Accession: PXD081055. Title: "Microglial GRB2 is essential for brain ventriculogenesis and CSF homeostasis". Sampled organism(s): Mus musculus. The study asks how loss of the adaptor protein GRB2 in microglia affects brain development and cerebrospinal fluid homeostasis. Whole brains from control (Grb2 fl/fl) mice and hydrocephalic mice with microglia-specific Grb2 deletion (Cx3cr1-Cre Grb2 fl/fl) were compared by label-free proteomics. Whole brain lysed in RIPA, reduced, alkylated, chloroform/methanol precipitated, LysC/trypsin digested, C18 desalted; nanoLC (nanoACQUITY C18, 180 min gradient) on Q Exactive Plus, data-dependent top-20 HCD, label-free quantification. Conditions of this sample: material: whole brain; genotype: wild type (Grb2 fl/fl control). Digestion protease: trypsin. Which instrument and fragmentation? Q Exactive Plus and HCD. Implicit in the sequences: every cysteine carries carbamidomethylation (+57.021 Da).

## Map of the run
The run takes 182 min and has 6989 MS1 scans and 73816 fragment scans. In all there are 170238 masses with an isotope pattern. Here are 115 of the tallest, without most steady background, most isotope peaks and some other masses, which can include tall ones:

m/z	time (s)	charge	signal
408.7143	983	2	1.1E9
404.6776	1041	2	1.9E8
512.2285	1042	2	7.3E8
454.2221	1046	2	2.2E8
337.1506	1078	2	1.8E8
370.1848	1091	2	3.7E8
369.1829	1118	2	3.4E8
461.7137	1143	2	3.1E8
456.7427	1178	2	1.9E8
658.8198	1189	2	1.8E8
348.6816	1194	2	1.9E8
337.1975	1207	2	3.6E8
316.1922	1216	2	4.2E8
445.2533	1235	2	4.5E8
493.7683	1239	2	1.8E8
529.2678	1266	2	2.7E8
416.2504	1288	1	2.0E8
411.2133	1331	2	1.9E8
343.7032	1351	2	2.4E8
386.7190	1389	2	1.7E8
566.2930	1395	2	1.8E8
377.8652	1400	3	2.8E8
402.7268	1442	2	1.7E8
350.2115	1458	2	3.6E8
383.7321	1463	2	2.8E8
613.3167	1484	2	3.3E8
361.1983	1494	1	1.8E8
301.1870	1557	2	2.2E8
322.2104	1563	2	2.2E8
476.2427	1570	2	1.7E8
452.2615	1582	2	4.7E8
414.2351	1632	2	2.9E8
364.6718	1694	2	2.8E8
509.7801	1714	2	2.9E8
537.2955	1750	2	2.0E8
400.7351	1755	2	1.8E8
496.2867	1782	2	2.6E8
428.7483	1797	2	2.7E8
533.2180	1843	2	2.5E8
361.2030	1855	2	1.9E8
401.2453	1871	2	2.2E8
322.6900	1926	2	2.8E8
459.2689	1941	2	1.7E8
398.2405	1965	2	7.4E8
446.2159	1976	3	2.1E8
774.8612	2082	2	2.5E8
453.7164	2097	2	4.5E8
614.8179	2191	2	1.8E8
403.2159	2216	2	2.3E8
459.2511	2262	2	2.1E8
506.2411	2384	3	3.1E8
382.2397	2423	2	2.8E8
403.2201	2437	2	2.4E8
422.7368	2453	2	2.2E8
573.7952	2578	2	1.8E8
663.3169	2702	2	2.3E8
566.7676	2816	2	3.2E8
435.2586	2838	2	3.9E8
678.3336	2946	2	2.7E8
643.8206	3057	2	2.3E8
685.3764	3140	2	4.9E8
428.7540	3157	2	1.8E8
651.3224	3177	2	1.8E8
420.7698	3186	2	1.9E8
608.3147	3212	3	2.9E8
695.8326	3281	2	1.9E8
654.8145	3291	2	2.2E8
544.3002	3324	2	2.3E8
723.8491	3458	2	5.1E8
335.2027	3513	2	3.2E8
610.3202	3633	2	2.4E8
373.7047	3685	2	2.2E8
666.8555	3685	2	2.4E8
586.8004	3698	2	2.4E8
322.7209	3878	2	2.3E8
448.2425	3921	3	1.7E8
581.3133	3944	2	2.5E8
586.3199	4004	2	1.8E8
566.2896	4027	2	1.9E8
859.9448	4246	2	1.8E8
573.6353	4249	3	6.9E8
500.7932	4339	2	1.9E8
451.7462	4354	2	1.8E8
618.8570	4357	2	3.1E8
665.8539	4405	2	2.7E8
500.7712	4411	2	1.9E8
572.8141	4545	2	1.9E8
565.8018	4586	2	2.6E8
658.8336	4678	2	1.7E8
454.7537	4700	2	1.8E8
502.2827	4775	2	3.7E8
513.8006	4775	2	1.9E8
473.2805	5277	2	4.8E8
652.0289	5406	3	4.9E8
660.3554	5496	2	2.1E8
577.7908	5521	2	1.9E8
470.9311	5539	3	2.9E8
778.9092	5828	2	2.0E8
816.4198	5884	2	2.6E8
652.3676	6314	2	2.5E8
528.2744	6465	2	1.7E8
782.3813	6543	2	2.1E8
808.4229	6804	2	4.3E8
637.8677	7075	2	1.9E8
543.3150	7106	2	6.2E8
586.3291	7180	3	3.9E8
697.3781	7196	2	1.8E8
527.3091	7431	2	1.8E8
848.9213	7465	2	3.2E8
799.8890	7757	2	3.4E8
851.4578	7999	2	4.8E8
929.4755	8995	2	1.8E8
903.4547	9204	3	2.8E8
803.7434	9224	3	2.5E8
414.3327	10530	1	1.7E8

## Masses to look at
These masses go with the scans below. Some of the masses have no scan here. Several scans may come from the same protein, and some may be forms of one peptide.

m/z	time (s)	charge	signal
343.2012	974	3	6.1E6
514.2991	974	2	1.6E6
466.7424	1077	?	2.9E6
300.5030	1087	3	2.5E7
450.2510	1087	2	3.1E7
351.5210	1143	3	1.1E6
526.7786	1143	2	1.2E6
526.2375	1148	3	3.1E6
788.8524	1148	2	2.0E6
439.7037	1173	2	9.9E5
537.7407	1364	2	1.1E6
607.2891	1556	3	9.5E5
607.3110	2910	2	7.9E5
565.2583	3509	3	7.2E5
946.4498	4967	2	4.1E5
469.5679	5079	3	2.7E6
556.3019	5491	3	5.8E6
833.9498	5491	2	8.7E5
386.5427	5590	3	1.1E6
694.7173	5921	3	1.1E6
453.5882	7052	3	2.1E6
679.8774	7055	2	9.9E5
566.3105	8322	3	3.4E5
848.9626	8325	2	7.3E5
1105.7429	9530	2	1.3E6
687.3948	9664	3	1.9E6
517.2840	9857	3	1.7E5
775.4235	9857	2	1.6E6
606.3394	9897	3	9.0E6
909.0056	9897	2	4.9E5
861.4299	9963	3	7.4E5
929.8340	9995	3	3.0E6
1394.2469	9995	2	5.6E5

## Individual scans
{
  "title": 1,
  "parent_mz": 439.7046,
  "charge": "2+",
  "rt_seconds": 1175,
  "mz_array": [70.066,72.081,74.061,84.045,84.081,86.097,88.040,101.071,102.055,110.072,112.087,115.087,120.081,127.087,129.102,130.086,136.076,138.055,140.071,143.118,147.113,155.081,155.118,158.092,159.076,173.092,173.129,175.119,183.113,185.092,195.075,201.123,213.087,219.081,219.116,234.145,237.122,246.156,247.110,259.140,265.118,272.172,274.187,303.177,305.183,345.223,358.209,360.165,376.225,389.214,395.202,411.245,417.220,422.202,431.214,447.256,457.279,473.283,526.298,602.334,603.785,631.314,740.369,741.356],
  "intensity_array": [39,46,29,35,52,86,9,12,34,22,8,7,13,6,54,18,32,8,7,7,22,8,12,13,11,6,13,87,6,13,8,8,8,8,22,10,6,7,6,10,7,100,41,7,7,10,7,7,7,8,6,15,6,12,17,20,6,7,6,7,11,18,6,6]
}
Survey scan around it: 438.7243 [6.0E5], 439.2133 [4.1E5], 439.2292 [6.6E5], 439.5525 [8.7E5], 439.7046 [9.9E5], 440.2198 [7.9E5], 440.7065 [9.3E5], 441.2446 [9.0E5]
Likeliest peptide: M[Oxidation]ENVDVR
Chance of being right: 98%
Protein: Caytaxin (Atcay, Q8BHE3)
Fragment annotation: {"immonium V": 72.081, "immonium E-H2O": 84.045, "immonium D": 88.040, "immonium E": 102.055, "immonium R-NH3": 112.087, "y1-NH3+": 158.092, "y1+": 175.119, "b2-CH4SO+": 213.087, "y2+": 274.187, "y3+": 389.214, "y5+": 602.334}

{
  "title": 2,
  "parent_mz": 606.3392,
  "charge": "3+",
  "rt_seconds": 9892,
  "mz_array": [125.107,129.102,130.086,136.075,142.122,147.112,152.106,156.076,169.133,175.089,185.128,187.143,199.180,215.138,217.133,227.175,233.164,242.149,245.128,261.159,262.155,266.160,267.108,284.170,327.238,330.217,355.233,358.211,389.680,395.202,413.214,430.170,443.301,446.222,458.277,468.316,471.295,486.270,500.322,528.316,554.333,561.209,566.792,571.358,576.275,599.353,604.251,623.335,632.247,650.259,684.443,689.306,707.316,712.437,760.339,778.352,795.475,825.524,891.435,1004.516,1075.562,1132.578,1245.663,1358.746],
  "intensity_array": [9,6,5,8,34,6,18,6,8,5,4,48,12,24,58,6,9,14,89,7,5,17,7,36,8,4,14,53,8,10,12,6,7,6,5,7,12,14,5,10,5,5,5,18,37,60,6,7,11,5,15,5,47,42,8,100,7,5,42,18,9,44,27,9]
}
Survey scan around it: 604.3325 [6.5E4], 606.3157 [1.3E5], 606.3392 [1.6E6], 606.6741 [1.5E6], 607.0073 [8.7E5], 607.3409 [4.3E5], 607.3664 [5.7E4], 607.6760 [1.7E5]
Likeliest peptide: LTPFILGALIAMYEHK
Chance of being right: 99%
Protein: Glucose-6-phosphate isomerase (Gpi, P06745)
Fragment annotation: {"y1-H2O+": 129.102, "y1-NH3+": 130.086, "immonium Y": 136.075, "y1+": 147.112, "internal-AL": 185.128, "a2+": 187.143, "internal-IL-CO": 199.180, "b2+": 215.138, "internal-PF-CO": 217.133, "internal-IL": 227.175, "internal-FI-CO": 233.164, "internal-LGA": 242.149, "internal-PF": 245.128, "internal-FI": 261.159, "y2-H2O+": 266.160, "internal-EH": 267.108, "y2+": 284.170, "internal-ILGA": 355.233, "internal-PFI": 358.211, "y6++": 389.680, "y3-H2O+": 395.202, "y3+": 413.214, "internal-YEH": 430.170, "y7++": 446.222, "internal-PFIL": 471.295, "internal-PFILG": 528.316, "b5-H2O+": 554.333, "internal-MYEH": 561.209, "y10++": 566.792, "y4+": 576.275, "internal-PFILGA": 599.353, "y11++": 623.335, "y5-H2O+": 689.306, "y5+": 707.316, "y6-H2O+": 760.339, "y6+": 778.352, "b8-H2O+": 795.475, "y7+": 891.435, "y8+": 1004.516, "y9+": 1075.562, "y10+": 1132.578, "y11+": 1245.663, "y12+": 1358.746}

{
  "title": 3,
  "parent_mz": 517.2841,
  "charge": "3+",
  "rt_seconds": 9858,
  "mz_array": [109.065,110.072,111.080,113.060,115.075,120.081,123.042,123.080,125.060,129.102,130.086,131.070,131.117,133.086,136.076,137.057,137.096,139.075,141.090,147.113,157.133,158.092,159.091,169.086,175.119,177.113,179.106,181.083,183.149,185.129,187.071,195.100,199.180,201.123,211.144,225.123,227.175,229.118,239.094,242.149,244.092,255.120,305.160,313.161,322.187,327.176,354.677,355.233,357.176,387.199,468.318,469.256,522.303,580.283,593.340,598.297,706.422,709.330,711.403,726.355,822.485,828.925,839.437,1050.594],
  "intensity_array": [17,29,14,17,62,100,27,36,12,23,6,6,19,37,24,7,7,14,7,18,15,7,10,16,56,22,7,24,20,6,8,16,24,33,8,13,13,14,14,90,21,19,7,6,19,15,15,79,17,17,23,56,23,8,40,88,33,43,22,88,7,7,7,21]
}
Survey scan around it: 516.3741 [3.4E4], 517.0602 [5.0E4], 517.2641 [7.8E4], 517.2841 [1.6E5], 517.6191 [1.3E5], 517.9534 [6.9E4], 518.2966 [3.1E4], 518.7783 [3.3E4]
Likeliest peptide: LQLLQDLQEFFR
Chance of being right: 99%
Protein: SLIT-ROBO Rho GTPase-activating protein 3 (Srgap3, Q812A2)
Fragment annotation: {"immonium F": 120.081, "y1-NH3+": 158.092, "y1+": 175.119, "internal-LL-CO": 199.180, "internal-DL-CO": 201.123, "b2-NH3+": 225.123, "internal-LL": 227.175, "internal-DL": 229.118, "b2+": 242.149, "internal-QD": 244.092, "y2-NH3+": 305.160, "y2+": 322.187, "y5-H2O++": 354.677, "b3+": 355.233, "internal-LQD": 357.176, "b4+": 468.318, "y3+": 469.256, "y4-H2O+": 580.283, "y4+": 598.297, "y5-NH3+": 709.330, "b6+": 711.403, "y5+": 726.355, "y6+": 839.437}

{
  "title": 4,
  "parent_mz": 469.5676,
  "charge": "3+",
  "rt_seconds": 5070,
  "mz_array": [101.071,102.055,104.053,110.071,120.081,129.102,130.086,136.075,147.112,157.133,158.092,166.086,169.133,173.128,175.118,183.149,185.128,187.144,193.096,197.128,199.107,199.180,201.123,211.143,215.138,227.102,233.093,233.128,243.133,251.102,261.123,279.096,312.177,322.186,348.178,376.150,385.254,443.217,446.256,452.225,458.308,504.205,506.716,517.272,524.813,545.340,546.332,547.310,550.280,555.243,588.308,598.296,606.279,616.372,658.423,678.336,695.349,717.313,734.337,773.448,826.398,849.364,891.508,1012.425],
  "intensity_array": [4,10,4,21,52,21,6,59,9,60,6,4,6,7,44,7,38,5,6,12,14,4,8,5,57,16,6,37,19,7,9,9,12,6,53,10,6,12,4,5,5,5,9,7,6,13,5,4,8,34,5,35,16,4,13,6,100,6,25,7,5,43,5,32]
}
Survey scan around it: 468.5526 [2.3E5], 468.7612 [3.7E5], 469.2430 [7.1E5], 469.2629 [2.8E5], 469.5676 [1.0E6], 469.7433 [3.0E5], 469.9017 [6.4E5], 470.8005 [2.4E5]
Likeliest peptide: ALLPYDQYMHR
Chance of being right: 99%
Protein: Glucose-6-phosphate isomerase (Gpi, P06745)
Fragment annotation: {"immonium Q": 101.071, "immonium M": 104.053, "immonium H": 110.071, "immonium Y": 136.075, "a2+": 157.133, "y1-NH3+": 158.092, "y1+": 175.118, "b2+": 185.128, "y2+": 312.177, "internal-PYD": 376.150, "y3+": 443.217, "internal-PYDQ": 504.205, "y7++": 506.716, "y8++": 555.243, "y4+": 606.279, "y5-NH3+": 717.313, "y5+": 734.337, "y6+": 849.364, "y7+": 1012.425}

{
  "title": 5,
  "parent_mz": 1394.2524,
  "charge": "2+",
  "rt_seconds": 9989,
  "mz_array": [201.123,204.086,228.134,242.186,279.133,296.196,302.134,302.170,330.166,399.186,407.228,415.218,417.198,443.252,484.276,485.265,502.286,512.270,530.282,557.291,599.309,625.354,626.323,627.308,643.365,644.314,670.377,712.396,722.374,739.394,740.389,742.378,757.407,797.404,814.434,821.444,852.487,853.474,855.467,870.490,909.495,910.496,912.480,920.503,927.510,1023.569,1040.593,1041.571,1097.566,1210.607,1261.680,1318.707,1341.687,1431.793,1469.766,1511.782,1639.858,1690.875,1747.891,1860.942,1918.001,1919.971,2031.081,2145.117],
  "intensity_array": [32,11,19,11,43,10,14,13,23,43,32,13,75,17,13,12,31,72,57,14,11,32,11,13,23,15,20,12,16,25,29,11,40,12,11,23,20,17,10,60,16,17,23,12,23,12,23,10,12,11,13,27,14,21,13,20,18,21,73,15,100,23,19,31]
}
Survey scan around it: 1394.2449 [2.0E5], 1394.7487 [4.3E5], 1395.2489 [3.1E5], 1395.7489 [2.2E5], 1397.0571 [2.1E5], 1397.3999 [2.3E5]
Likeliest peptide: SITDIINIGIGGSDLGPLMVTEALKPY
Chance of being right: 99%
Protein: Glucose-6-phosphate isomerase (Gpi, P06745)
Fragment annotation: {"b2+": 201.123, "internal-IN": 228.134, "internal-LK": 242.186, "y2+": 279.133, "internal-TEA": 302.134, "b3+": 302.170, "internal-ITD": 330.166, "b4-H2O+": 399.186, "y3+": 407.228, "internal-TEAL": 415.218, "b4+": 417.198, "internal-ITDI": 443.252, "a5+": 502.286, "b5-H2O+": 512.270, "b5+": 530.282, "b6-H2O+": 625.354, "b6+": 643.365, "b7-H2O+": 739.394, "b7-NH3+": 740.389, "b7+": 757.407, "y7+": 821.444, "b8-H2O+": 852.487, "b8-NH3+": 853.474, "b8+": 870.490, "b9-H2O+": 909.495, "b9-NH3+": 910.496, "y8+": 920.503, "b9+": 927.510, "b10-NH3+": 1023.569, "b10+": 1040.593, "y11+": 1261.680, "y12+": 1318.707, "y13+": 1431.793, "b15+": 1469.766, "y16+": 1690.875, "y17+": 1747.891, "y19+": 1918.001, "y20+": 2031.081, "y21+": 2145.117}

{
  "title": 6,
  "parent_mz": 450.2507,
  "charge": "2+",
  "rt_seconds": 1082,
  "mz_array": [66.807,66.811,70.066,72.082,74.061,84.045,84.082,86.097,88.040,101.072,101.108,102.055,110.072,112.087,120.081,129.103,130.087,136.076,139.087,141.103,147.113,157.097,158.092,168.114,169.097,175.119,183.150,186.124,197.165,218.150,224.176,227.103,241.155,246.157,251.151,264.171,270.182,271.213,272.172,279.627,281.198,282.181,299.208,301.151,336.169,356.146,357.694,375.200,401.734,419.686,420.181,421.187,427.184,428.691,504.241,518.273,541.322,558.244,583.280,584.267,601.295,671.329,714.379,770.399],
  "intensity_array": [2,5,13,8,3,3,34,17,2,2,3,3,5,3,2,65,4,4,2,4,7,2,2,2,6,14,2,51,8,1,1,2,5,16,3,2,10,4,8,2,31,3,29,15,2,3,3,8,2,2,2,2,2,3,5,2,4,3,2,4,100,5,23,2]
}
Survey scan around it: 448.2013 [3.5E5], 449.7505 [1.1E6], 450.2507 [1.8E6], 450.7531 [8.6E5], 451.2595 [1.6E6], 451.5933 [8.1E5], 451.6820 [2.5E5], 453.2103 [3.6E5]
Likeliest peptide: GKLPEEAR
Chance of being right: 99%
Protein: Glucose-6-phosphate isomerase (Gpi, P06745)
Fragment annotation: {"immonium P": 70.066, "immonium E-H2O": 84.045, "immonium K-NH3": 84.082, "immonium L/I": 86.097, "immonium K": 101.108, "immonium E": 102.055, "immonium R-NH3": 112.087, "y1-NH3+": 158.092, "b2-H2O+": 168.114, "b2-NH3+": 169.097, "y1+": 175.119, "b2+": 186.124, "internal-PE": 227.103, "y2+": 246.157, "a3+": 271.213, "b3-H2O+": 281.198, "b3-NH3+": 282.181, "b3+": 299.208, "y5++": 301.151, "internal-PEE": 356.146, "y6++": 357.694, "y3+": 375.200, "internal-PEEA": 427.184, "y4+": 504.241, "y5-H2O+": 583.280, "y5-NH3+": 584.267, "y5+": 601.295, "y6+": 714.379}

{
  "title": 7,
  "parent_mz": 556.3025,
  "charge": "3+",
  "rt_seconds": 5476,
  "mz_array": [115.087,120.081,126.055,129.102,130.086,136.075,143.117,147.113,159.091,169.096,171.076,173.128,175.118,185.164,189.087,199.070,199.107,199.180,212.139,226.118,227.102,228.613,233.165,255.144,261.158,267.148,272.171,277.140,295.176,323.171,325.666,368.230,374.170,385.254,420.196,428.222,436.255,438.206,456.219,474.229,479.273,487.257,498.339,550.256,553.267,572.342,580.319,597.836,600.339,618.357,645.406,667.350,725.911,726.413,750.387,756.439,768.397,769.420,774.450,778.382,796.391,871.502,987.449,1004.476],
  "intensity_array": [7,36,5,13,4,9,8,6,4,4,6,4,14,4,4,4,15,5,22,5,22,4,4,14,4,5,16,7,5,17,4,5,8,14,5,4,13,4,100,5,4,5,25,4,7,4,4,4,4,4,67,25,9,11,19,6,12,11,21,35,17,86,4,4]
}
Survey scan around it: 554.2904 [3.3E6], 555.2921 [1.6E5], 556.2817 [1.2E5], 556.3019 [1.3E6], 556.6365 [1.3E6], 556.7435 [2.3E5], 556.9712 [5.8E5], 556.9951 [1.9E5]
Likeliest peptide: ESTRPPQPEFLLPR
Chance of being right: 99%
Protein: Caytaxin (Atcay, Q8BHE3)
Fragment annotation: {"immonium F": 120.081, "y1+": 175.118, "a2+": 189.087, "b2-H2O+": 199.070, "internal-PE-CO": 199.107, "internal-PQ": 226.118, "internal-PE": 227.102, "b4-H2O++": 228.613, "internal-FL-CO": 233.165, "y2-NH3+": 255.144, "internal-FL": 261.158, "y2+": 272.171, "b5-H2O++": 277.140, "internal-PPQ": 323.171, "b6-H2O++": 325.666, "y3-NH3+": 368.230, "internal-PEF": 374.170, "y3+": 385.254, "y7++": 436.255, "b4-H2O+": 456.219, "b4+": 474.229, "internal-RPPQ": 479.273, "internal-PEFL": 487.257, "y4+": 498.339, "b5-H2O+": 553.267, "internal-PEFLL": 600.339, "y5+": 645.406, "y12++": 725.911, "y12++ M+1": 726.413, "y6-H2O+": 756.439, "a7+": 768.397, "y13++": 769.420, "y6+": 774.450, "b7-H2O+": 778.382, "b7+": 796.391, "y7+": 871.502, "b9-H2O+": 1004.476}

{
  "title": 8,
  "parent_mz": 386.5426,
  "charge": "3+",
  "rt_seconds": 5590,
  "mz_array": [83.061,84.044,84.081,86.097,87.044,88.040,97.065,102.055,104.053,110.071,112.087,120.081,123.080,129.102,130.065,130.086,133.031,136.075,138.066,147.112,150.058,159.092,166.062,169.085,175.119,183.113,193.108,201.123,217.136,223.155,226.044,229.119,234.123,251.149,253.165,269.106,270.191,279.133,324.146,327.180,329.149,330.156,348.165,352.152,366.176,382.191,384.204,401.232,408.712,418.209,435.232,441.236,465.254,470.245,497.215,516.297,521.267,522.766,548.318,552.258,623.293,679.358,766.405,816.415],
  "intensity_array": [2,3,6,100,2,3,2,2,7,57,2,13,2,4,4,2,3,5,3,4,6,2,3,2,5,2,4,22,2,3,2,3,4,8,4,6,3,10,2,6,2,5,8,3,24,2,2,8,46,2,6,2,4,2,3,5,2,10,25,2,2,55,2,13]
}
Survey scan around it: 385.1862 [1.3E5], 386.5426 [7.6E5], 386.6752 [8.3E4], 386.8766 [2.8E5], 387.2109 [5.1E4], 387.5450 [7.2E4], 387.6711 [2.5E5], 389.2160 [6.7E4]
Likeliest peptide: IDLHMIRPY
Chance of being right: 99%
Protein: Caytaxin (Atcay, Q8BHE3)
Fragment annotation: {"immonium L/I": 86.097, "immonium D": 88.040, "immonium M": 104.053, "immonium H": 110.071, "immonium R-NH3": 112.087, "immonium Y": 136.075, "a2+": 201.123, "internal-LH-CO": 223.155, "b2+": 229.119, "internal-LH": 251.149, "internal-HM": 269.106, "internal-IR": 270.191, "y2+": 279.133, "internal-DLH": 366.176, "internal-LHM": 382.191, "internal-MIR": 401.232, "y6++": 408.712, "y3-NH3+": 418.209, "y3+": 435.232, "y7++": 465.254, "internal-DLHM": 497.215, "y8++": 522.766, "y4+": 548.318, "y5+": 679.358, "y6+": 816.415}

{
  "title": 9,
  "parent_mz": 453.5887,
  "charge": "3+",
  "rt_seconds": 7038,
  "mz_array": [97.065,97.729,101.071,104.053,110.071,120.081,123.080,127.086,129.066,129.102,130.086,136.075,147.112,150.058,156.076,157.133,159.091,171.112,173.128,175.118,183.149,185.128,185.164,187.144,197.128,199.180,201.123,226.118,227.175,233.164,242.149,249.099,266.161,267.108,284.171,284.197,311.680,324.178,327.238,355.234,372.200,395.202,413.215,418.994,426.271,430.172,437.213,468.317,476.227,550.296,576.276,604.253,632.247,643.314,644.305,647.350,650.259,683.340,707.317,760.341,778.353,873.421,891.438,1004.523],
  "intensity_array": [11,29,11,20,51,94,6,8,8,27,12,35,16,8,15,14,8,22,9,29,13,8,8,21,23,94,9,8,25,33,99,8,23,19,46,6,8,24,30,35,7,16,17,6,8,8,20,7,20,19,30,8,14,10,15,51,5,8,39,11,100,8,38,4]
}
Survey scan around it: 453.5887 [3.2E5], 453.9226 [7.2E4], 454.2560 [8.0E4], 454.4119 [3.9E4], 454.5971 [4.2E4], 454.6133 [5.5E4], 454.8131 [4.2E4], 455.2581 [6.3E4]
Against scan 2, the neutral mass is about 458.25 Da lighter. Shared peaks include scan 2's y1+, y2+, y3+, y4+, y5+, y6+, y7+ and y8+.
Likeliest peptide: ILGALIAMYEHK
Chance of being right: 99%
Protein: Glucose-6-phosphate isomerase (Gpi, P06745)
Fragment annotation: {"internal-GA-CO": 101.071, "immonium M": 104.053, "immonium H": 110.071, "internal-GA": 129.066, "y1-H2O+": 129.102, "y1-NH3+": 130.086, "immonium Y": 136.075, "y1+": 147.112, "internal-AL-CO": 157.133, "internal-LG": 171.112, "internal-AL": 185.128, "a2+": 199.180, "b2+": 227.175, "internal-LGA": 242.149, "internal-EH-H2O": 249.099, "y2-H2O+": 266.161, "internal-EH": 267.108, "y2+": 284.171, "b3+": 284.197, "a4+": 327.238, "b4+": 355.234, "y3-H2O+": 395.202, "y3+": 413.215, "internal-YEH": 430.172, "y7-H2O++": 437.213, "b5+": 468.317, "y4+": 576.276, "y5+": 707.317, "y6-H2O+": 760.341, "y6+": 778.353, "y7-H2O+": 873.421, "y7+": 891.438, "y8+": 1004.523}

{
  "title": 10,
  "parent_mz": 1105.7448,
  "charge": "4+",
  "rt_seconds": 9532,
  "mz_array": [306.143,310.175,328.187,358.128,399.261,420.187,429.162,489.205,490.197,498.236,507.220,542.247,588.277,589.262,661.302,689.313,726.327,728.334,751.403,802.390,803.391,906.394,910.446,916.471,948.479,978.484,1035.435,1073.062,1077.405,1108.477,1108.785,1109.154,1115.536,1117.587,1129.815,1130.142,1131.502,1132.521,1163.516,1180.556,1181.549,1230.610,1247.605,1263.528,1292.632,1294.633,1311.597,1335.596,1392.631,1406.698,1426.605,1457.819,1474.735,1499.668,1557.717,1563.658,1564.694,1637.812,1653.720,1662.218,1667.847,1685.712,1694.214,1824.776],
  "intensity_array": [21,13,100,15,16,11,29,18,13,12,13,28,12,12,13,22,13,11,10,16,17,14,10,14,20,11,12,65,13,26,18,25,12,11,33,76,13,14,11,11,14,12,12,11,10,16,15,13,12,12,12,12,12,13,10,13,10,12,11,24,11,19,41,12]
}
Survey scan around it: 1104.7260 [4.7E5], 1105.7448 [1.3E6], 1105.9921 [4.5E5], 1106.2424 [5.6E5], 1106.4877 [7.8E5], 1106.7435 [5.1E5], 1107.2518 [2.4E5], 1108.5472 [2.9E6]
Likeliest peptide: VLDVSNSFAVPFDEDDKDDSVWFLDHDYLENMYGM[Oxidation]FK picked at isotope +1
Chance of being right: 85%
Protein: 26S proteasome non-ATPase regulatory subunit 7 (Psmd7, P26516)
Fragment annotation: {"internal-SFA": 306.143, "b3-H2O+": 310.175, "b3+": 328.187, "internal-NSFA": 420.187, "y4+": 498.236, "y5+": 661.302, "y7+": 906.394, "y8+": 1035.435, "y27+++": 1129.815, "y27+++ M+1": 1130.142, "y9-NH3+": 1131.502, "y10+": 1311.597, "y11+": 1426.605, "y12-CH4SO+": 1499.668, "y12+": 1563.658, "y27-CH4SO++": 1662.218, "y27-NH3++": 1685.712, "y27++": 1694.214}

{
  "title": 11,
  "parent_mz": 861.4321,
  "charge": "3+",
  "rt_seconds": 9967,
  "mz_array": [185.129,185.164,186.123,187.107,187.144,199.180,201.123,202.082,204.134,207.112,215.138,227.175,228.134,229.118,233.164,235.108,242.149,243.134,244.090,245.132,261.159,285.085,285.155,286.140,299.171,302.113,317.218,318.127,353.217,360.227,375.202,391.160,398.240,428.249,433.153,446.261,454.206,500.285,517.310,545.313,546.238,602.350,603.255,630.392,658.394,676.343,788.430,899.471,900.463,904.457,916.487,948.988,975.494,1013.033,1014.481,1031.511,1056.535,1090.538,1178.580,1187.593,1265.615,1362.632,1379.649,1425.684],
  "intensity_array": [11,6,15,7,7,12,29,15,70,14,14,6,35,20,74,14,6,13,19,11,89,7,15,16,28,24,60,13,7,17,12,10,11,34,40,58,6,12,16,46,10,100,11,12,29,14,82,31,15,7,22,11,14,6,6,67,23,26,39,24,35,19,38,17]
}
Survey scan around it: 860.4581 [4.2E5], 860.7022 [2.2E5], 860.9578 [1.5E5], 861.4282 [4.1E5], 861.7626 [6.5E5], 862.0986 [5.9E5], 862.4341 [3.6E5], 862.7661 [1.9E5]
Likeliest peptide: IFVQGIMWDINSFDQWGVELGK
Chance of being right: 99%
Protein: Glucose-6-phosphate isomerase (Gpi, P06745)
Fragment annotation: {"y2-H2O+": 186.123, "y2-NH3+": 187.107, "internal-DI-CO": 201.123, "internal-NS": 202.082, "y2+": 204.134, "internal-SF-CO": 207.112, "internal-EL-CO": 215.138, "internal-VQ": 228.134, "internal-DI": 229.118, "a2+": 233.164, "internal-SF": 235.108, "internal-EL": 243.134, "internal-DQ": 244.090, "internal-IM": 245.132, "b2+": 261.159, "internal-VQG": 285.155, "internal-GVE": 286.140, "internal-QGI": 299.171, "internal-WD": 302.113, "y3+": 317.218, "internal-MW": 318.127, "b3+": 360.227, "internal-FVQ": 375.202, "internal-FDQ": 391.160, "internal-VQGI": 398.240, "y4-H2O+": 428.249, "internal-MWD": 433.153, "y4+": 446.261, "a5+": 517.310, "b5+": 545.313, "internal-IMWD": 546.238, "y6+": 602.350, "a6+": 630.392, "b6+": 658.394, "y7+": 788.430, "y8+": 916.487, "y9-NH3+": 1014.481, "y9+": 1031.511, "b9+": 1090.538, "y10+": 1178.580, "y11+": 1265.615, "y12-NH3+": 1362.632, "y12+": 1379.649}

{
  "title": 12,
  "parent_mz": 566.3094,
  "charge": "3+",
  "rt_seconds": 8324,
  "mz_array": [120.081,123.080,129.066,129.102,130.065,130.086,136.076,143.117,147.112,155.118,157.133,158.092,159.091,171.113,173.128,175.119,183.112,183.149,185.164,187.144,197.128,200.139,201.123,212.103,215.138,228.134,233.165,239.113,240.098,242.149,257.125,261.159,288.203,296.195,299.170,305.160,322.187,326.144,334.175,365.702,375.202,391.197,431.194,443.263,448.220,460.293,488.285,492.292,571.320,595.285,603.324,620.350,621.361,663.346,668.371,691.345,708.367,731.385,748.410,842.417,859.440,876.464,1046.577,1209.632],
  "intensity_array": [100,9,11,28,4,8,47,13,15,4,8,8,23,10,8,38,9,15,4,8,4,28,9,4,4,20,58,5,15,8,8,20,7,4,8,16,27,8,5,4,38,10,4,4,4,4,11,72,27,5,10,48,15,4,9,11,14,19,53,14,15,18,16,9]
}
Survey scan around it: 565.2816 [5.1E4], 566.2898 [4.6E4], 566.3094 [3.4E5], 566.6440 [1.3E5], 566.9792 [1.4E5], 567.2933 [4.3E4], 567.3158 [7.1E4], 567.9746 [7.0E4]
Likeliest peptide: FINLYGLQQQGIFR
Chance of being right: 99%
Protein: SLIT-ROBO Rho GTPase-activating protein 3 (Srgap3, Q812A2)
Fragment annotation: {"immonium F": 120.081, "immonium Y": 136.076, "internal-GL-CO": 143.117, "y1-NH3+": 158.092, "internal-GL": 171.113, "y1+": 175.119, "internal-IN-CO": 200.139, "internal-IN": 228.134, "a2+": 233.165, "internal-LQ": 242.149, "internal-QQ": 257.125, "b2+": 261.159, "internal-GLQ": 299.170, "y2-NH3+": 305.160, "y2+": 322.187, "internal-LYG": 334.175, "b3+": 375.202, "internal-NLY": 391.197, "internal-NLYG": 448.220, "a4+": 460.293, "b4+": 488.285, "y4+": 492.292, "y5-NH3+": 603.324, "y5+": 620.350, "b6-NH3+": 691.345, "b6+": 708.367, "y6-NH3+": 731.385, "y6+": 748.410, "y7-NH3+": 859.440, "y7+": 876.464, "y9+": 1046.577, "y10+": 1209.632}

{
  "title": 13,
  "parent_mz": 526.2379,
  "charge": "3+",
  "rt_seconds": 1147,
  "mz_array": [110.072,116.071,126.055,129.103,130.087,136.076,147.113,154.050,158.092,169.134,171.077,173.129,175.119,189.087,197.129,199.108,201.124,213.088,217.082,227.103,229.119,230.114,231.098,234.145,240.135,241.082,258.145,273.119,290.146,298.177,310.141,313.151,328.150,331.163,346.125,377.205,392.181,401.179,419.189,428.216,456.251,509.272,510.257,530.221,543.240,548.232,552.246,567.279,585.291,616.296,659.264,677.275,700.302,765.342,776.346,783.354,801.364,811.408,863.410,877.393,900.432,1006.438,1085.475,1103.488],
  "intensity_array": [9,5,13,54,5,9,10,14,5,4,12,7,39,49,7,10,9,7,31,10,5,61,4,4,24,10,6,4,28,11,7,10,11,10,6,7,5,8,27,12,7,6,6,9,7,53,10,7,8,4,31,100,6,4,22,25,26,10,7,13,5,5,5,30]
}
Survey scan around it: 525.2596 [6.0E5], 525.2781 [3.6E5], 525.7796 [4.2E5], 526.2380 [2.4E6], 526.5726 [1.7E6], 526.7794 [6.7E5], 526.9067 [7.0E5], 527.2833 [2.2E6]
Likeliest peptide: SEEKPETVEEEDR
Chance of being right: 99%
Protein: Caytaxin (Atcay, Q8BHE3)
Fragment annotation: {"y1-NH3+": 158.092, "internal-TV-CO": 173.129, "y1+": 175.119, "a2+": 189.087, "internal-PE-CO": 199.108, "internal-TV": 201.124, "internal-ET-H2O": 213.088, "b2+": 217.082, "internal-PE": 227.103, "internal-VE": 229.119, "internal-ET": 231.098, "internal-EK-H2O": 240.135, "internal-EK": 258.145, "y2-NH3+": 273.119, "y2+": 290.146, "internal-PET-H2O": 310.141, "internal-PET": 328.150, "b3+": 346.125, "b7-H2O++": 392.181, "y3-H2O+": 401.179, "y3+": 419.189, "y4-H2O+": 530.221, "y9-H2O++": 543.240, "y4+": 548.232, "y9++": 552.246, "y10++": 616.296, "y5-H2O+": 659.264, "y5+": 677.275, "y6+": 776.346, "b7-H2O+": 783.354, "b7+": 801.364, "y7+": 877.393, "b8+": 900.432, "y8+": 1006.438, "y9-H2O+": 1085.475, "y9+": 1103.488}

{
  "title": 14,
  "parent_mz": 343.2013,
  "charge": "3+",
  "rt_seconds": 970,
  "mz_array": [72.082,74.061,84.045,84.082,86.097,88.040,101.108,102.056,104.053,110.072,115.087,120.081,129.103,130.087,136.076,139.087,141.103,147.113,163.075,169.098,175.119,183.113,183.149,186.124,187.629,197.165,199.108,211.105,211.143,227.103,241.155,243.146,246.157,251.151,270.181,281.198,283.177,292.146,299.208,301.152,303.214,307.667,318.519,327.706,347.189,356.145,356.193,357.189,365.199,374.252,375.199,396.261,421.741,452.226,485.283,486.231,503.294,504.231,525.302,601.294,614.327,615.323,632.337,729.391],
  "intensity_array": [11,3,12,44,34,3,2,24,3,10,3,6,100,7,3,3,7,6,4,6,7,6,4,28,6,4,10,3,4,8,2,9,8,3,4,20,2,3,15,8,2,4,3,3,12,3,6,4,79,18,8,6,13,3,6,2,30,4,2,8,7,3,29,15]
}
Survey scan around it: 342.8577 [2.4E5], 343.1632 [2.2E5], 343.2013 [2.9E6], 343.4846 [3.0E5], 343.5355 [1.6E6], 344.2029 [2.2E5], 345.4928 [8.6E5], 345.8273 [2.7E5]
Relative to scan 6, the neutral mass is about 128.10 Da heavier. Recurring here: that scan's b2+ and b3+. Shifted by that mass: scan 6's y1+ to 303.214 (y2+ here), y2+ to 374.252 (y3+ here), y3+ to 503.294 (y4+ here), y4+ to 632.337 (y5+ here), y5+ to 729.391 (y6+ here).
Likeliest peptide: GKLPEEARK
Chance of being right: 99%
Protein: Glucose-6-phosphate isomerase (Gpi, P06745)
Fragment annotation: {"y1++": 74.061, "immonium E-H2O": 84.045, "immonium K-NH3": 84.082, "immonium L/I": 86.097, "immonium K": 101.108, "immonium E": 102.056, "y1-H2O+": 129.103, "y1-NH3+": 130.087, "b3-H2O++": 141.103, "y1+": 147.113, "b2-NH3+": 169.098, "internal-LP-CO": 183.149, "b2+": 186.124, "y3++": 187.629, "internal-PE-CO": 199.108, "internal-LP": 211.143, "internal-PE": 227.103, "y4-H2O++": 243.146, "b3-H2O+": 281.198, "b3+": 299.208, "y2+": 303.214, "y5-H2O++": 307.667, "internal-PEE": 356.145, "y6-H2O++": 356.193, "internal-EAR": 357.189, "y6++": 365.199, "y3+": 374.252, "b4+": 396.261, "y7++": 421.741, "y4-H2O+": 485.283, "internal-EEAR": 486.231, "y4+": 503.294, "b5+": 525.302, "y5-H2O+": 614.327, "y5+": 632.337, "y6+": 729.391}

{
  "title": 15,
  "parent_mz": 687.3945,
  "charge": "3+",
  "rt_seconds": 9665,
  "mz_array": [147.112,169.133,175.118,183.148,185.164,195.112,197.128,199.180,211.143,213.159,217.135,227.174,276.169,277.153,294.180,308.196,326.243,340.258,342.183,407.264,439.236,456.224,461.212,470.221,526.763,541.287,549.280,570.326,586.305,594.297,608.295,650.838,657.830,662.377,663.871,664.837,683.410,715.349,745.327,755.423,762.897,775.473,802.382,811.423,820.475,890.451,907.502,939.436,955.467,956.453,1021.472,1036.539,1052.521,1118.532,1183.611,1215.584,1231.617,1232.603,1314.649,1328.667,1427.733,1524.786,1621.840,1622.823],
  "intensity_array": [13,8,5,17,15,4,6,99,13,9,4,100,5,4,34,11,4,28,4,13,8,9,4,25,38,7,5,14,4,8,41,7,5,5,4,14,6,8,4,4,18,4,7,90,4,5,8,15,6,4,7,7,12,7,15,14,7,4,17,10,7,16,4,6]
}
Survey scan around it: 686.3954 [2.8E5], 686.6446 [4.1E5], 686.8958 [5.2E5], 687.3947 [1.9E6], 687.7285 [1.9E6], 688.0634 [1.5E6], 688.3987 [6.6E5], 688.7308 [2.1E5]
Likeliest peptide: IIIVPPIMFESHLYIFK
Chance of being right: 99%
Protein: 2-hydroxyacylsphingosine 1-beta-galactosyltransferase (Ugt8, Q64676)
Fragment annotation: {"y1+": 147.112, "internal-VP-CO": 169.133, "internal-PI-CO": 183.148, "internal-IV-CO": 185.164, "internal-PP": 195.112, "internal-VP": 197.128, "a2+": 199.180, "internal-PI": 211.143, "internal-IV": 213.159, "b2+": 227.174, "y2-H2O+": 276.169, "y2-NH3+": 277.153, "y2+": 294.180, "internal-PPI": 308.196, "internal-IIV": 326.243, "b3+": 340.258, "internal-PIM": 342.183, "y3+": 407.264, "internal-PPIM": 439.236, "y4+": 570.326, "internal-PPIMF": 586.305, "y10++": 657.830, "y5+": 683.410, "internal-PPIMFE": 715.349, "y12++": 762.897, "y13++": 811.423, "y6+": 820.475, "y7+": 907.502, "y8+": 1036.539, "y9+": 1183.611, "y10+": 1314.649, "y11+": 1427.733, "y12+": 1524.786, "y13+": 1621.840}

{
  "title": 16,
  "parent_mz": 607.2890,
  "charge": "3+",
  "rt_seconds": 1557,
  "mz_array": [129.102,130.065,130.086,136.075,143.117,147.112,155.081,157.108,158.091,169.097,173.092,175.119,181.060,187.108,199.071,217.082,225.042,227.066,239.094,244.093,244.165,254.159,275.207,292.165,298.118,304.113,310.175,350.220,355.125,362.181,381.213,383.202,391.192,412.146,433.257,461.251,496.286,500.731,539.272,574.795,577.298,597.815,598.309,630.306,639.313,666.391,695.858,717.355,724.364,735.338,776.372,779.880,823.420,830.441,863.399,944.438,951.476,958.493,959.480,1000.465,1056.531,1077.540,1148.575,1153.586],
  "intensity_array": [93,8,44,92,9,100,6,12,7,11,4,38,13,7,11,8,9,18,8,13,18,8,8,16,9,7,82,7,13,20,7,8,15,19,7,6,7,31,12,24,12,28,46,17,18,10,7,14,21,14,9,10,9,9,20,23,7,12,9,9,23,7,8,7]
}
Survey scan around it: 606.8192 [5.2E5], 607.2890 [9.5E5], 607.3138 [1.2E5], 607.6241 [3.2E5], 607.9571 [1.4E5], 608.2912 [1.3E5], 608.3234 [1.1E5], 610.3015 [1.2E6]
Likeliest peptide: EDQGLEADDEKDSLKK
Chance of being right: 90%
Protein: Isoform 3 of Rab GTPase-activating protein 1-like (Rabgap1l, A6H6A9-3)
Fragment annotation: {"y1-H2O+": 129.102, "y1-NH3+": 130.086, "y1+": 147.112, "a2+": 217.082, "b2-H2O+": 227.066, "y2+": 275.207, "b3-H2O+": 355.125, "b4-H2O+": 412.146, "y9++": 539.272, "y10++": 574.795, "y11-H2O++": 630.306, "y11++": 639.313, "y12++": 695.858, "y13++": 724.364, "y14-NH3++": 779.880, "y9+": 1077.540, "y10+": 1148.575}

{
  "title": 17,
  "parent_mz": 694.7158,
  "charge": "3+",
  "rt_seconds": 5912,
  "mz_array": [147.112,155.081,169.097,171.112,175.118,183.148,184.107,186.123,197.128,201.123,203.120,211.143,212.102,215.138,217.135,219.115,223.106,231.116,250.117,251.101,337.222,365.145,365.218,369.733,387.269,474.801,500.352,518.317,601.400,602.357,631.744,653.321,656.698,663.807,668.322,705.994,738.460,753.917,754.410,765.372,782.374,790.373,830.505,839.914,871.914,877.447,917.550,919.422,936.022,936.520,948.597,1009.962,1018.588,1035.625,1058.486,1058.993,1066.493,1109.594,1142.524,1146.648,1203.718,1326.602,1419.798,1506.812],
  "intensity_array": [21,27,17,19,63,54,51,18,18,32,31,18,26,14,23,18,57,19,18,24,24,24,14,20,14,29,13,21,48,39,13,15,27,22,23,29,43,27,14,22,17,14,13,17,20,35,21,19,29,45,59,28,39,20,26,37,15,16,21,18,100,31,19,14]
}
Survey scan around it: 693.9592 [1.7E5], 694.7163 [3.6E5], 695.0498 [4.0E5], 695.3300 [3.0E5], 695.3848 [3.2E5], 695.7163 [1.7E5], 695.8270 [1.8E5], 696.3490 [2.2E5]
Likeliest peptide: NPPGPISSEPASPLHTIVIR
Chance of being right: 99%
Protein: SLIT-ROBO Rho GTPase-activating protein 3 (Srgap3, Q812A2)
Fragment annotation: {"internal-PG": 155.081, "internal-PA": 169.097, "y1+": 175.118, "internal-PI-CO": 183.148, "a2+": 184.107, "internal-TI-H2O": 197.128, "internal-IS": 201.123, "internal-PI": 211.143, "b2+": 212.102, "internal-TI": 215.138, "internal-PGPI": 365.218, "y6++": 369.733, "y3+": 387.269, "y8++": 474.801, "y4+": 500.352, "y9++": 518.317, "y5+": 601.400, "y11++": 602.357, "y19+++": 656.698, "y6+": 738.460, "y14++": 753.917, "b17-NH3++": 839.914, "y18++": 936.022, "y18++ M+1": 936.520, "y8+": 948.597, "y9+": 1035.625, "y11+": 1203.718, "y13+": 1419.798, "y14+": 1506.812}

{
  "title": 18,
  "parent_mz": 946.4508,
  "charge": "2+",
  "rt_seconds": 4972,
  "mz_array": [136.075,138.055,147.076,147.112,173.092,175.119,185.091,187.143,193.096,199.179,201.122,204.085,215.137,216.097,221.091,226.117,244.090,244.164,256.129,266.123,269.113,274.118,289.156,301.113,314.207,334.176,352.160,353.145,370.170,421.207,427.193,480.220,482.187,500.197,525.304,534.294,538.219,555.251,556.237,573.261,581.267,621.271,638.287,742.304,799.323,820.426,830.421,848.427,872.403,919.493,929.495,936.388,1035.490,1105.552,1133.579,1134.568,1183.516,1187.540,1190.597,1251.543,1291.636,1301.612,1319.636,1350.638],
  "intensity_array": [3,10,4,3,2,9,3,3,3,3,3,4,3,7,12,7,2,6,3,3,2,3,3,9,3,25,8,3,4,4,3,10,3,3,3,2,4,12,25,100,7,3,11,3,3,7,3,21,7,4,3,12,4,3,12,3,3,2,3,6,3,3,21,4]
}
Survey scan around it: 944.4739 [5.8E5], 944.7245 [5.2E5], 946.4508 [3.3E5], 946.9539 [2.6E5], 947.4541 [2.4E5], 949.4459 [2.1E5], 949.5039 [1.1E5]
Likeliest peptide: VDHQTGPIVWGEPGTNGQ
Chance of being right: 99%
Protein: Glucose-6-phosphate isomerase (Gpi, P06745)
Fragment annotation: {"y1+": 147.076, "internal-TN": 216.097, "internal-TGP": 256.129, "internal-HQ": 266.123, "y3-NH3+": 301.113, "b3+": 352.160, "internal-PGTN": 370.170, "internal-PGTNG": 427.193, "b4+": 480.220, "y6-H2O+": 555.251, "y6-NH3+": 556.237, "y6+": 573.261, "b5+": 581.267, "b6-NH3+": 621.271, "b6+": 638.287, "y8-NH3+": 742.304, "a8+": 820.426, "b8-H2O+": 830.421, "b8+": 848.427, "b9-H2O+": 929.495, "b10+": 1133.579, "b11+": 1190.597, "a12+": 1291.636, "b12-H2O+": 1301.612, "b12+": 1319.636}

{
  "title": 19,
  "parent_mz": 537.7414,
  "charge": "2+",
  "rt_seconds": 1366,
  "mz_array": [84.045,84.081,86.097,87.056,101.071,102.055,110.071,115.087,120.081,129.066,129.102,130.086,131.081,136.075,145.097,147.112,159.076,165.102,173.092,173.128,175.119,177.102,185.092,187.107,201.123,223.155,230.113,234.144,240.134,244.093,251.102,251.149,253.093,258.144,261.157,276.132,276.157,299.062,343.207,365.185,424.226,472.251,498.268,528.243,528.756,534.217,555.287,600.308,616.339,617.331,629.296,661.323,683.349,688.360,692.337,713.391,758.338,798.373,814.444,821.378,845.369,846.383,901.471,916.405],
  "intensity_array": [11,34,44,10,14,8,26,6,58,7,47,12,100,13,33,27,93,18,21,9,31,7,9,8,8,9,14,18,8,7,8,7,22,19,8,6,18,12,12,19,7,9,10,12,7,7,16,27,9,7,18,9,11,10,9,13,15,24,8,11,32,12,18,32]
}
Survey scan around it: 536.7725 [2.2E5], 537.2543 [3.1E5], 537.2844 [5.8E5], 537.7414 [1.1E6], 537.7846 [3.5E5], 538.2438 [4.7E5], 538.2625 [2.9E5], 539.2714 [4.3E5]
Likeliest peptide: SAASETYMSK
Chance of being right: 99%
Protein: SLIT-ROBO Rho GTPase-activating protein 3 (Srgap3, Q812A2)
Fragment annotation: {"immonium E-H2O": 84.045, "immonium K-NH3": 84.081, "immonium E": 102.055, "y1-H2O+": 129.102, "y1-NH3+": 130.086, "a2+": 131.081, "immonium Y": 136.075, "y1+": 147.112, "b2+": 159.076, "b3+": 230.113, "y2+": 234.144, "y3+": 365.185, "y4+": 528.243, "y5+": 629.296, "y6+": 758.338, "y7+": 845.369, "y8+": 916.405}

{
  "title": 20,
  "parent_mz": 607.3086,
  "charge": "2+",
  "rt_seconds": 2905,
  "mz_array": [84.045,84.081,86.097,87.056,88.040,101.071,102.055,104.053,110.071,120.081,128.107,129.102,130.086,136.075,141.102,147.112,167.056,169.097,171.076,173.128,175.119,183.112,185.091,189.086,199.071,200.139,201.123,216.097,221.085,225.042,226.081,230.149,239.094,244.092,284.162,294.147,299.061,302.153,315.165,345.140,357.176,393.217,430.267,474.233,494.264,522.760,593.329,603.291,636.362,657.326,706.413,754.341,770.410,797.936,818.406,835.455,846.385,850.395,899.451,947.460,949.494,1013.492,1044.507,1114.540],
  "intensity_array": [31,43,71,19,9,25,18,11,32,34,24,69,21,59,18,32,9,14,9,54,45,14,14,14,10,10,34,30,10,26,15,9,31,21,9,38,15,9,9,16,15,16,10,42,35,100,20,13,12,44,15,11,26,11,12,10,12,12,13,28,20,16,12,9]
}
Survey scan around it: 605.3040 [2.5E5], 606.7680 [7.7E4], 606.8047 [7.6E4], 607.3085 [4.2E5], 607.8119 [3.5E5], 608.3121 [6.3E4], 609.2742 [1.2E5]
Likeliest peptide: VTNELYTVM[Oxidation]K
Chance of being right: 99%
Protein: SLIT-ROBO Rho GTPase-activating protein 3 (Srgap3, Q812A2)
Fragment annotation: {"immonium E-H2O": 84.045, "immonium K-NH3": 84.081, "immonium L/I": 86.097, "immonium N": 87.056, "immonium E": 102.055, "immonium M": 104.053, "y1-H2O+": 129.102, "y1-NH3+": 130.086, "immonium Y": 136.075, "y1+": 147.112, "a2+": 173.128, "b2-H2O+": 183.112, "b2+": 201.123, "y2-CH4SO+": 230.149, "y2+": 294.147, "b3+": 315.165, "internal-TNE": 345.140, "internal-NEL": 357.176, "y3+": 393.217, "y4-CH4SO+": 430.267, "y4+": 494.264, "y5-CH4SO+": 593.329, "y5+": 657.326, "y6-CH4SO+": 706.413, "y6+": 770.410, "y7-CH4SO+": 835.455, "y7+": 899.451, "y8-CH4SO+": 949.494, "y8+": 1013.492, "y9+": 1114.540}

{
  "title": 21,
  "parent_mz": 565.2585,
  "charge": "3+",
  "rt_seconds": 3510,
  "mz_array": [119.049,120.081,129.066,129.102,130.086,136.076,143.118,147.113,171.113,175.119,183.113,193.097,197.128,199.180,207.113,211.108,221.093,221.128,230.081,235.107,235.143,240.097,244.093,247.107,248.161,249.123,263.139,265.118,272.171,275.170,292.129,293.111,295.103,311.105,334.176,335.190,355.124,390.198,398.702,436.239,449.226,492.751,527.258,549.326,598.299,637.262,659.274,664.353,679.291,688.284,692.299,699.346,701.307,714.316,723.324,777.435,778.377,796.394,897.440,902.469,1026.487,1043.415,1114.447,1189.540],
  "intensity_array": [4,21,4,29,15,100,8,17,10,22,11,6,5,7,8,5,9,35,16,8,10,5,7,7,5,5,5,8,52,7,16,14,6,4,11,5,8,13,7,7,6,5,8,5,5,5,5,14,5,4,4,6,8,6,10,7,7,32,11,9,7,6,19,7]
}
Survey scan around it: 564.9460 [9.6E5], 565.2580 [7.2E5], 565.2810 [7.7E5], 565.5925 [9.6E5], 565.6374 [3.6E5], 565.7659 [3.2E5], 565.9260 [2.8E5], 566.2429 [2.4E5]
Likeliest peptide: TFTTQETITNAETAK plus a calcium ion in place of two protons (+37.947 Da), site not determined
Chance of being right: 25%
Protein: Glucose-6-phosphate isomerase (Gpi, P06745), if the peptide is right
Fragment annotation: {"immonium F": 120.081, "y1-H2O+": 129.102, "y1-NH3+": 130.086, "y1+": 147.113, "a2+": 221.128, "b2+": 249.123, "y13-H2O++": 714.316, "y13++": 723.324}

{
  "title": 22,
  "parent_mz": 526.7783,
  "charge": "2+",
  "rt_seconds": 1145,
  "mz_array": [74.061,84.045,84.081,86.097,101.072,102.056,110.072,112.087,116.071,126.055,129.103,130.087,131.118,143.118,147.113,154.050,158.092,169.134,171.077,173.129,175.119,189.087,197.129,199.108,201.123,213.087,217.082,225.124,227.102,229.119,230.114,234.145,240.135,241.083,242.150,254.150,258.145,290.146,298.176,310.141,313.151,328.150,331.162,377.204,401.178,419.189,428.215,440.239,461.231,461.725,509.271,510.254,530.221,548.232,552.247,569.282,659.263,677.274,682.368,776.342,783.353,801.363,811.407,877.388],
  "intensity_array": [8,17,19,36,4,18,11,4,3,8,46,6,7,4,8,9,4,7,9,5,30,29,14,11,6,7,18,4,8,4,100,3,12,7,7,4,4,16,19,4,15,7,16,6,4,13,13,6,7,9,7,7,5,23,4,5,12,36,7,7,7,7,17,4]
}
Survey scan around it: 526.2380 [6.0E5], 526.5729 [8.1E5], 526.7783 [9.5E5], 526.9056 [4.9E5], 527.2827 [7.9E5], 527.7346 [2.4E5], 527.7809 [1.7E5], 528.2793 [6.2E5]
Likeliest peptide: IQELEHQR
Chance of being right: 99%
Protein: Isoform 3 of Rab GTPase-activating protein 1-like (Rabgap1l, A6H6A9-3)
Fragment annotation: {"immonium E-H2O": 84.045, "immonium L/I": 86.097, "immonium Q": 101.072, "immonium E": 102.056, "immonium H": 110.072, "immonium R-NH3": 112.087, "y1-NH3+": 158.092, "y1+": 175.119, "b2-NH3+": 225.124, "b2+": 242.150, "y3+": 440.239, "y7-H2O++": 461.231, "y7-NH3++": 461.725, "y4+": 569.282, "y5+": 682.368, "y6+": 811.407}
Likely co-fragmented peptide: SEEKPETVEEEDR, charge 3, m/z 526.24; its peaks: b2+ 217.082, y2+ 290.146, y3+ 419.189, y4+ 548.232, y5+ 677.274, y6+ 776.342, b7+ 801.363, y7+ 877.388

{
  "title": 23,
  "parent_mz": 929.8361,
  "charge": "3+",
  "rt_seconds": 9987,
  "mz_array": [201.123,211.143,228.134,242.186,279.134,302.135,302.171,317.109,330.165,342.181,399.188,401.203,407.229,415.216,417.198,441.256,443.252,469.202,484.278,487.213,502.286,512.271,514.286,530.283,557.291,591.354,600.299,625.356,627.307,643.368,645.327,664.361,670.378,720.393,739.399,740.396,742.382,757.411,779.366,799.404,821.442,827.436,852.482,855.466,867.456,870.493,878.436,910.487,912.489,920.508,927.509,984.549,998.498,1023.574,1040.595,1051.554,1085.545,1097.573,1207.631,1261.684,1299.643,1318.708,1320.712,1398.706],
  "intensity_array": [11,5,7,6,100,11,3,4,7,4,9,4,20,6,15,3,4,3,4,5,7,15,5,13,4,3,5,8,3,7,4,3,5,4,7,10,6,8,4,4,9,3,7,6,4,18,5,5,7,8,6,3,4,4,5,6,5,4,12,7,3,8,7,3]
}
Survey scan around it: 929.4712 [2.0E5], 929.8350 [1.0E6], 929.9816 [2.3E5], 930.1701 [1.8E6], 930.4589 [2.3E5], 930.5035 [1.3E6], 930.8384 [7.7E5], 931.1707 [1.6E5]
The same neutral mass as scan 5, in a different charge state and at about the same time. Shared peaks include that scan's b9+, b10+, y2+, y3+, y7+, y8+, y11+ and y12+.
Likeliest peptide: SITDIINIGIGGSDLGPLMVTEALKPY
Chance of being right: 99%
Protein: Glucose-6-phosphate isomerase (Gpi, P06745)
Fragment annotation: {"b2+": 201.123, "internal-PL": 211.143, "internal-IN": 228.134, "internal-LK": 242.186, "y2+": 279.134, "internal-TEA": 302.135, "b3+": 302.171, "internal-GGSD": 317.109, "internal-ITD": 330.165, "b4-H2O+": 399.188, "internal-VTEA": 401.203, "y3+": 407.229, "internal-TEAL": 415.216, "b4+": 417.198, "internal-PLMV": 441.256, "internal-ITDI": 443.252, "a5+": 502.286, "b5-H2O+": 512.271, "b5+": 530.283, "y5+": 591.354, "b6-H2O+": 625.356, "b6+": 643.368, "y6+": 720.393, "b7-H2O+": 739.399, "b7+": 757.411, "y7+": 821.442, "b8-H2O+": 852.482, "b8+": 870.493, "b9-NH3+": 910.487, "y8+": 920.508, "b9+": 927.509, "b10-NH3+": 1023.574, "b10+": 1040.595, "y9+": 1051.554, "y11+": 1261.684, "y12+": 1318.708}

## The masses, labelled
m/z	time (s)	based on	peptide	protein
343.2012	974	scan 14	GKLPEEARK	Gpi
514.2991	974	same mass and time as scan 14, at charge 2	GKLPEEARK	Gpi
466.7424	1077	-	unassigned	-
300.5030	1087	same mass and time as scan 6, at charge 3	GKLPEEAR	Gpi
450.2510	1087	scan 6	GKLPEEAR	Gpi
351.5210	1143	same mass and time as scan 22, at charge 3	IQELEHQR	Rabgap1l
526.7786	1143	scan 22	IQELEHQR	Rabgap1l
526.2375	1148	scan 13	SEEKPETVEEEDR	Atcay
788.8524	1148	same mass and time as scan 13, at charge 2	SEEKPETVEEEDR	Atcay
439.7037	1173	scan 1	M[Oxidation]ENVDVR	Atcay
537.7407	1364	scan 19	SAASETYMSK	Srgap3
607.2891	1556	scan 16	EDQGLEADDEKDSLKK	Rabgap1l
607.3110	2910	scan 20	VTNELYTVM[Oxidation]K	Srgap3
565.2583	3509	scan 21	TFTTQETITNAETAK + a calcium ion in place of two protons (+37.947 Da) (site open) (only a guess)	Gpi, if the peptide is right
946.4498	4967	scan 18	VDHQTGPIVWGEPGTNGQ	Gpi
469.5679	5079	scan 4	ALLPYDQYMHR	Gpi
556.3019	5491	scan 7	ESTRPPQPEFLLPR	Atcay
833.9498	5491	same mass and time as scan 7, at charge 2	ESTRPPQPEFLLPR	Atcay
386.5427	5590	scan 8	IDLHMIRPY	Atcay
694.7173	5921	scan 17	NPPGPISSEPASPLHTIVIR	Srgap3
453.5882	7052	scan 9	ILGALIAMYEHK	Gpi
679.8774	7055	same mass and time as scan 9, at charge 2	ILGALIAMYEHK	Gpi
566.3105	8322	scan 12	FINLYGLQQQGIFR	Srgap3
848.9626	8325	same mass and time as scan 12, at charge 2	FINLYGLQQQGIFR	Srgap3
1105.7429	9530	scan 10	VLDVSNSFAVPFDEDDKDDSVWFLDHDYLENMYGM[Oxidation]FK picked at isotope +1	Psmd7
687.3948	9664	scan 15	IIIVPPIMFESHLYIFK	Ugt8
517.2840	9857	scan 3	LQLLQDLQEFFR	Srgap3
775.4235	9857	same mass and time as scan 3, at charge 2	LQLLQDLQEFFR	Srgap3
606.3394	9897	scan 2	LTPFILGALIAMYEHK	Gpi
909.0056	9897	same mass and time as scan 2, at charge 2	LTPFILGALIAMYEHK	Gpi
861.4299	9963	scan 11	IFVQGIMWDINSFDQWGVELGK	Gpi
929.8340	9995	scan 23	SITDIINIGIGGSDLGPLMVTEALKPY	Gpi
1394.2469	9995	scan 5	SITDIINIGIGGSDLGPLMVTEALKPY	Gpi

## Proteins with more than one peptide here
- Scans 1, 7, 8 and 13: 4 peptides of Caytaxin (Atcay, Q8BHE3). These scans cover residues 10-16, 166-174 and 333-359 of its 372 residues.
- Scans 2, 4, 5, 6, 9, 11, 14, 18 and 23: 8 peptides of Glucose-6-phosphate isomerase (Gpi, P06745). These scans cover residues 148-174, 337-347, 371-388, 439-447 and 482-519 of its 558 residues. Scan 21 may belong here too.
- Scans 3, 12, 17, 19 and 20: 5 peptides of SLIT-ROBO Rho GTPase-activating protein 3 (Srgap3, Q812A2). These scans cover residues 43-54, 156-165, 413-422, 529-542 and 1000-1019 of its 1099 residues.
- Scans 16 and 22: 2 peptides of Isoform 3 of Rab GTPase-activating protein 1-like (Rabgap1l, A6H6A9-3). These scans cover residues 281-296 and 319-326 of its 370 residues.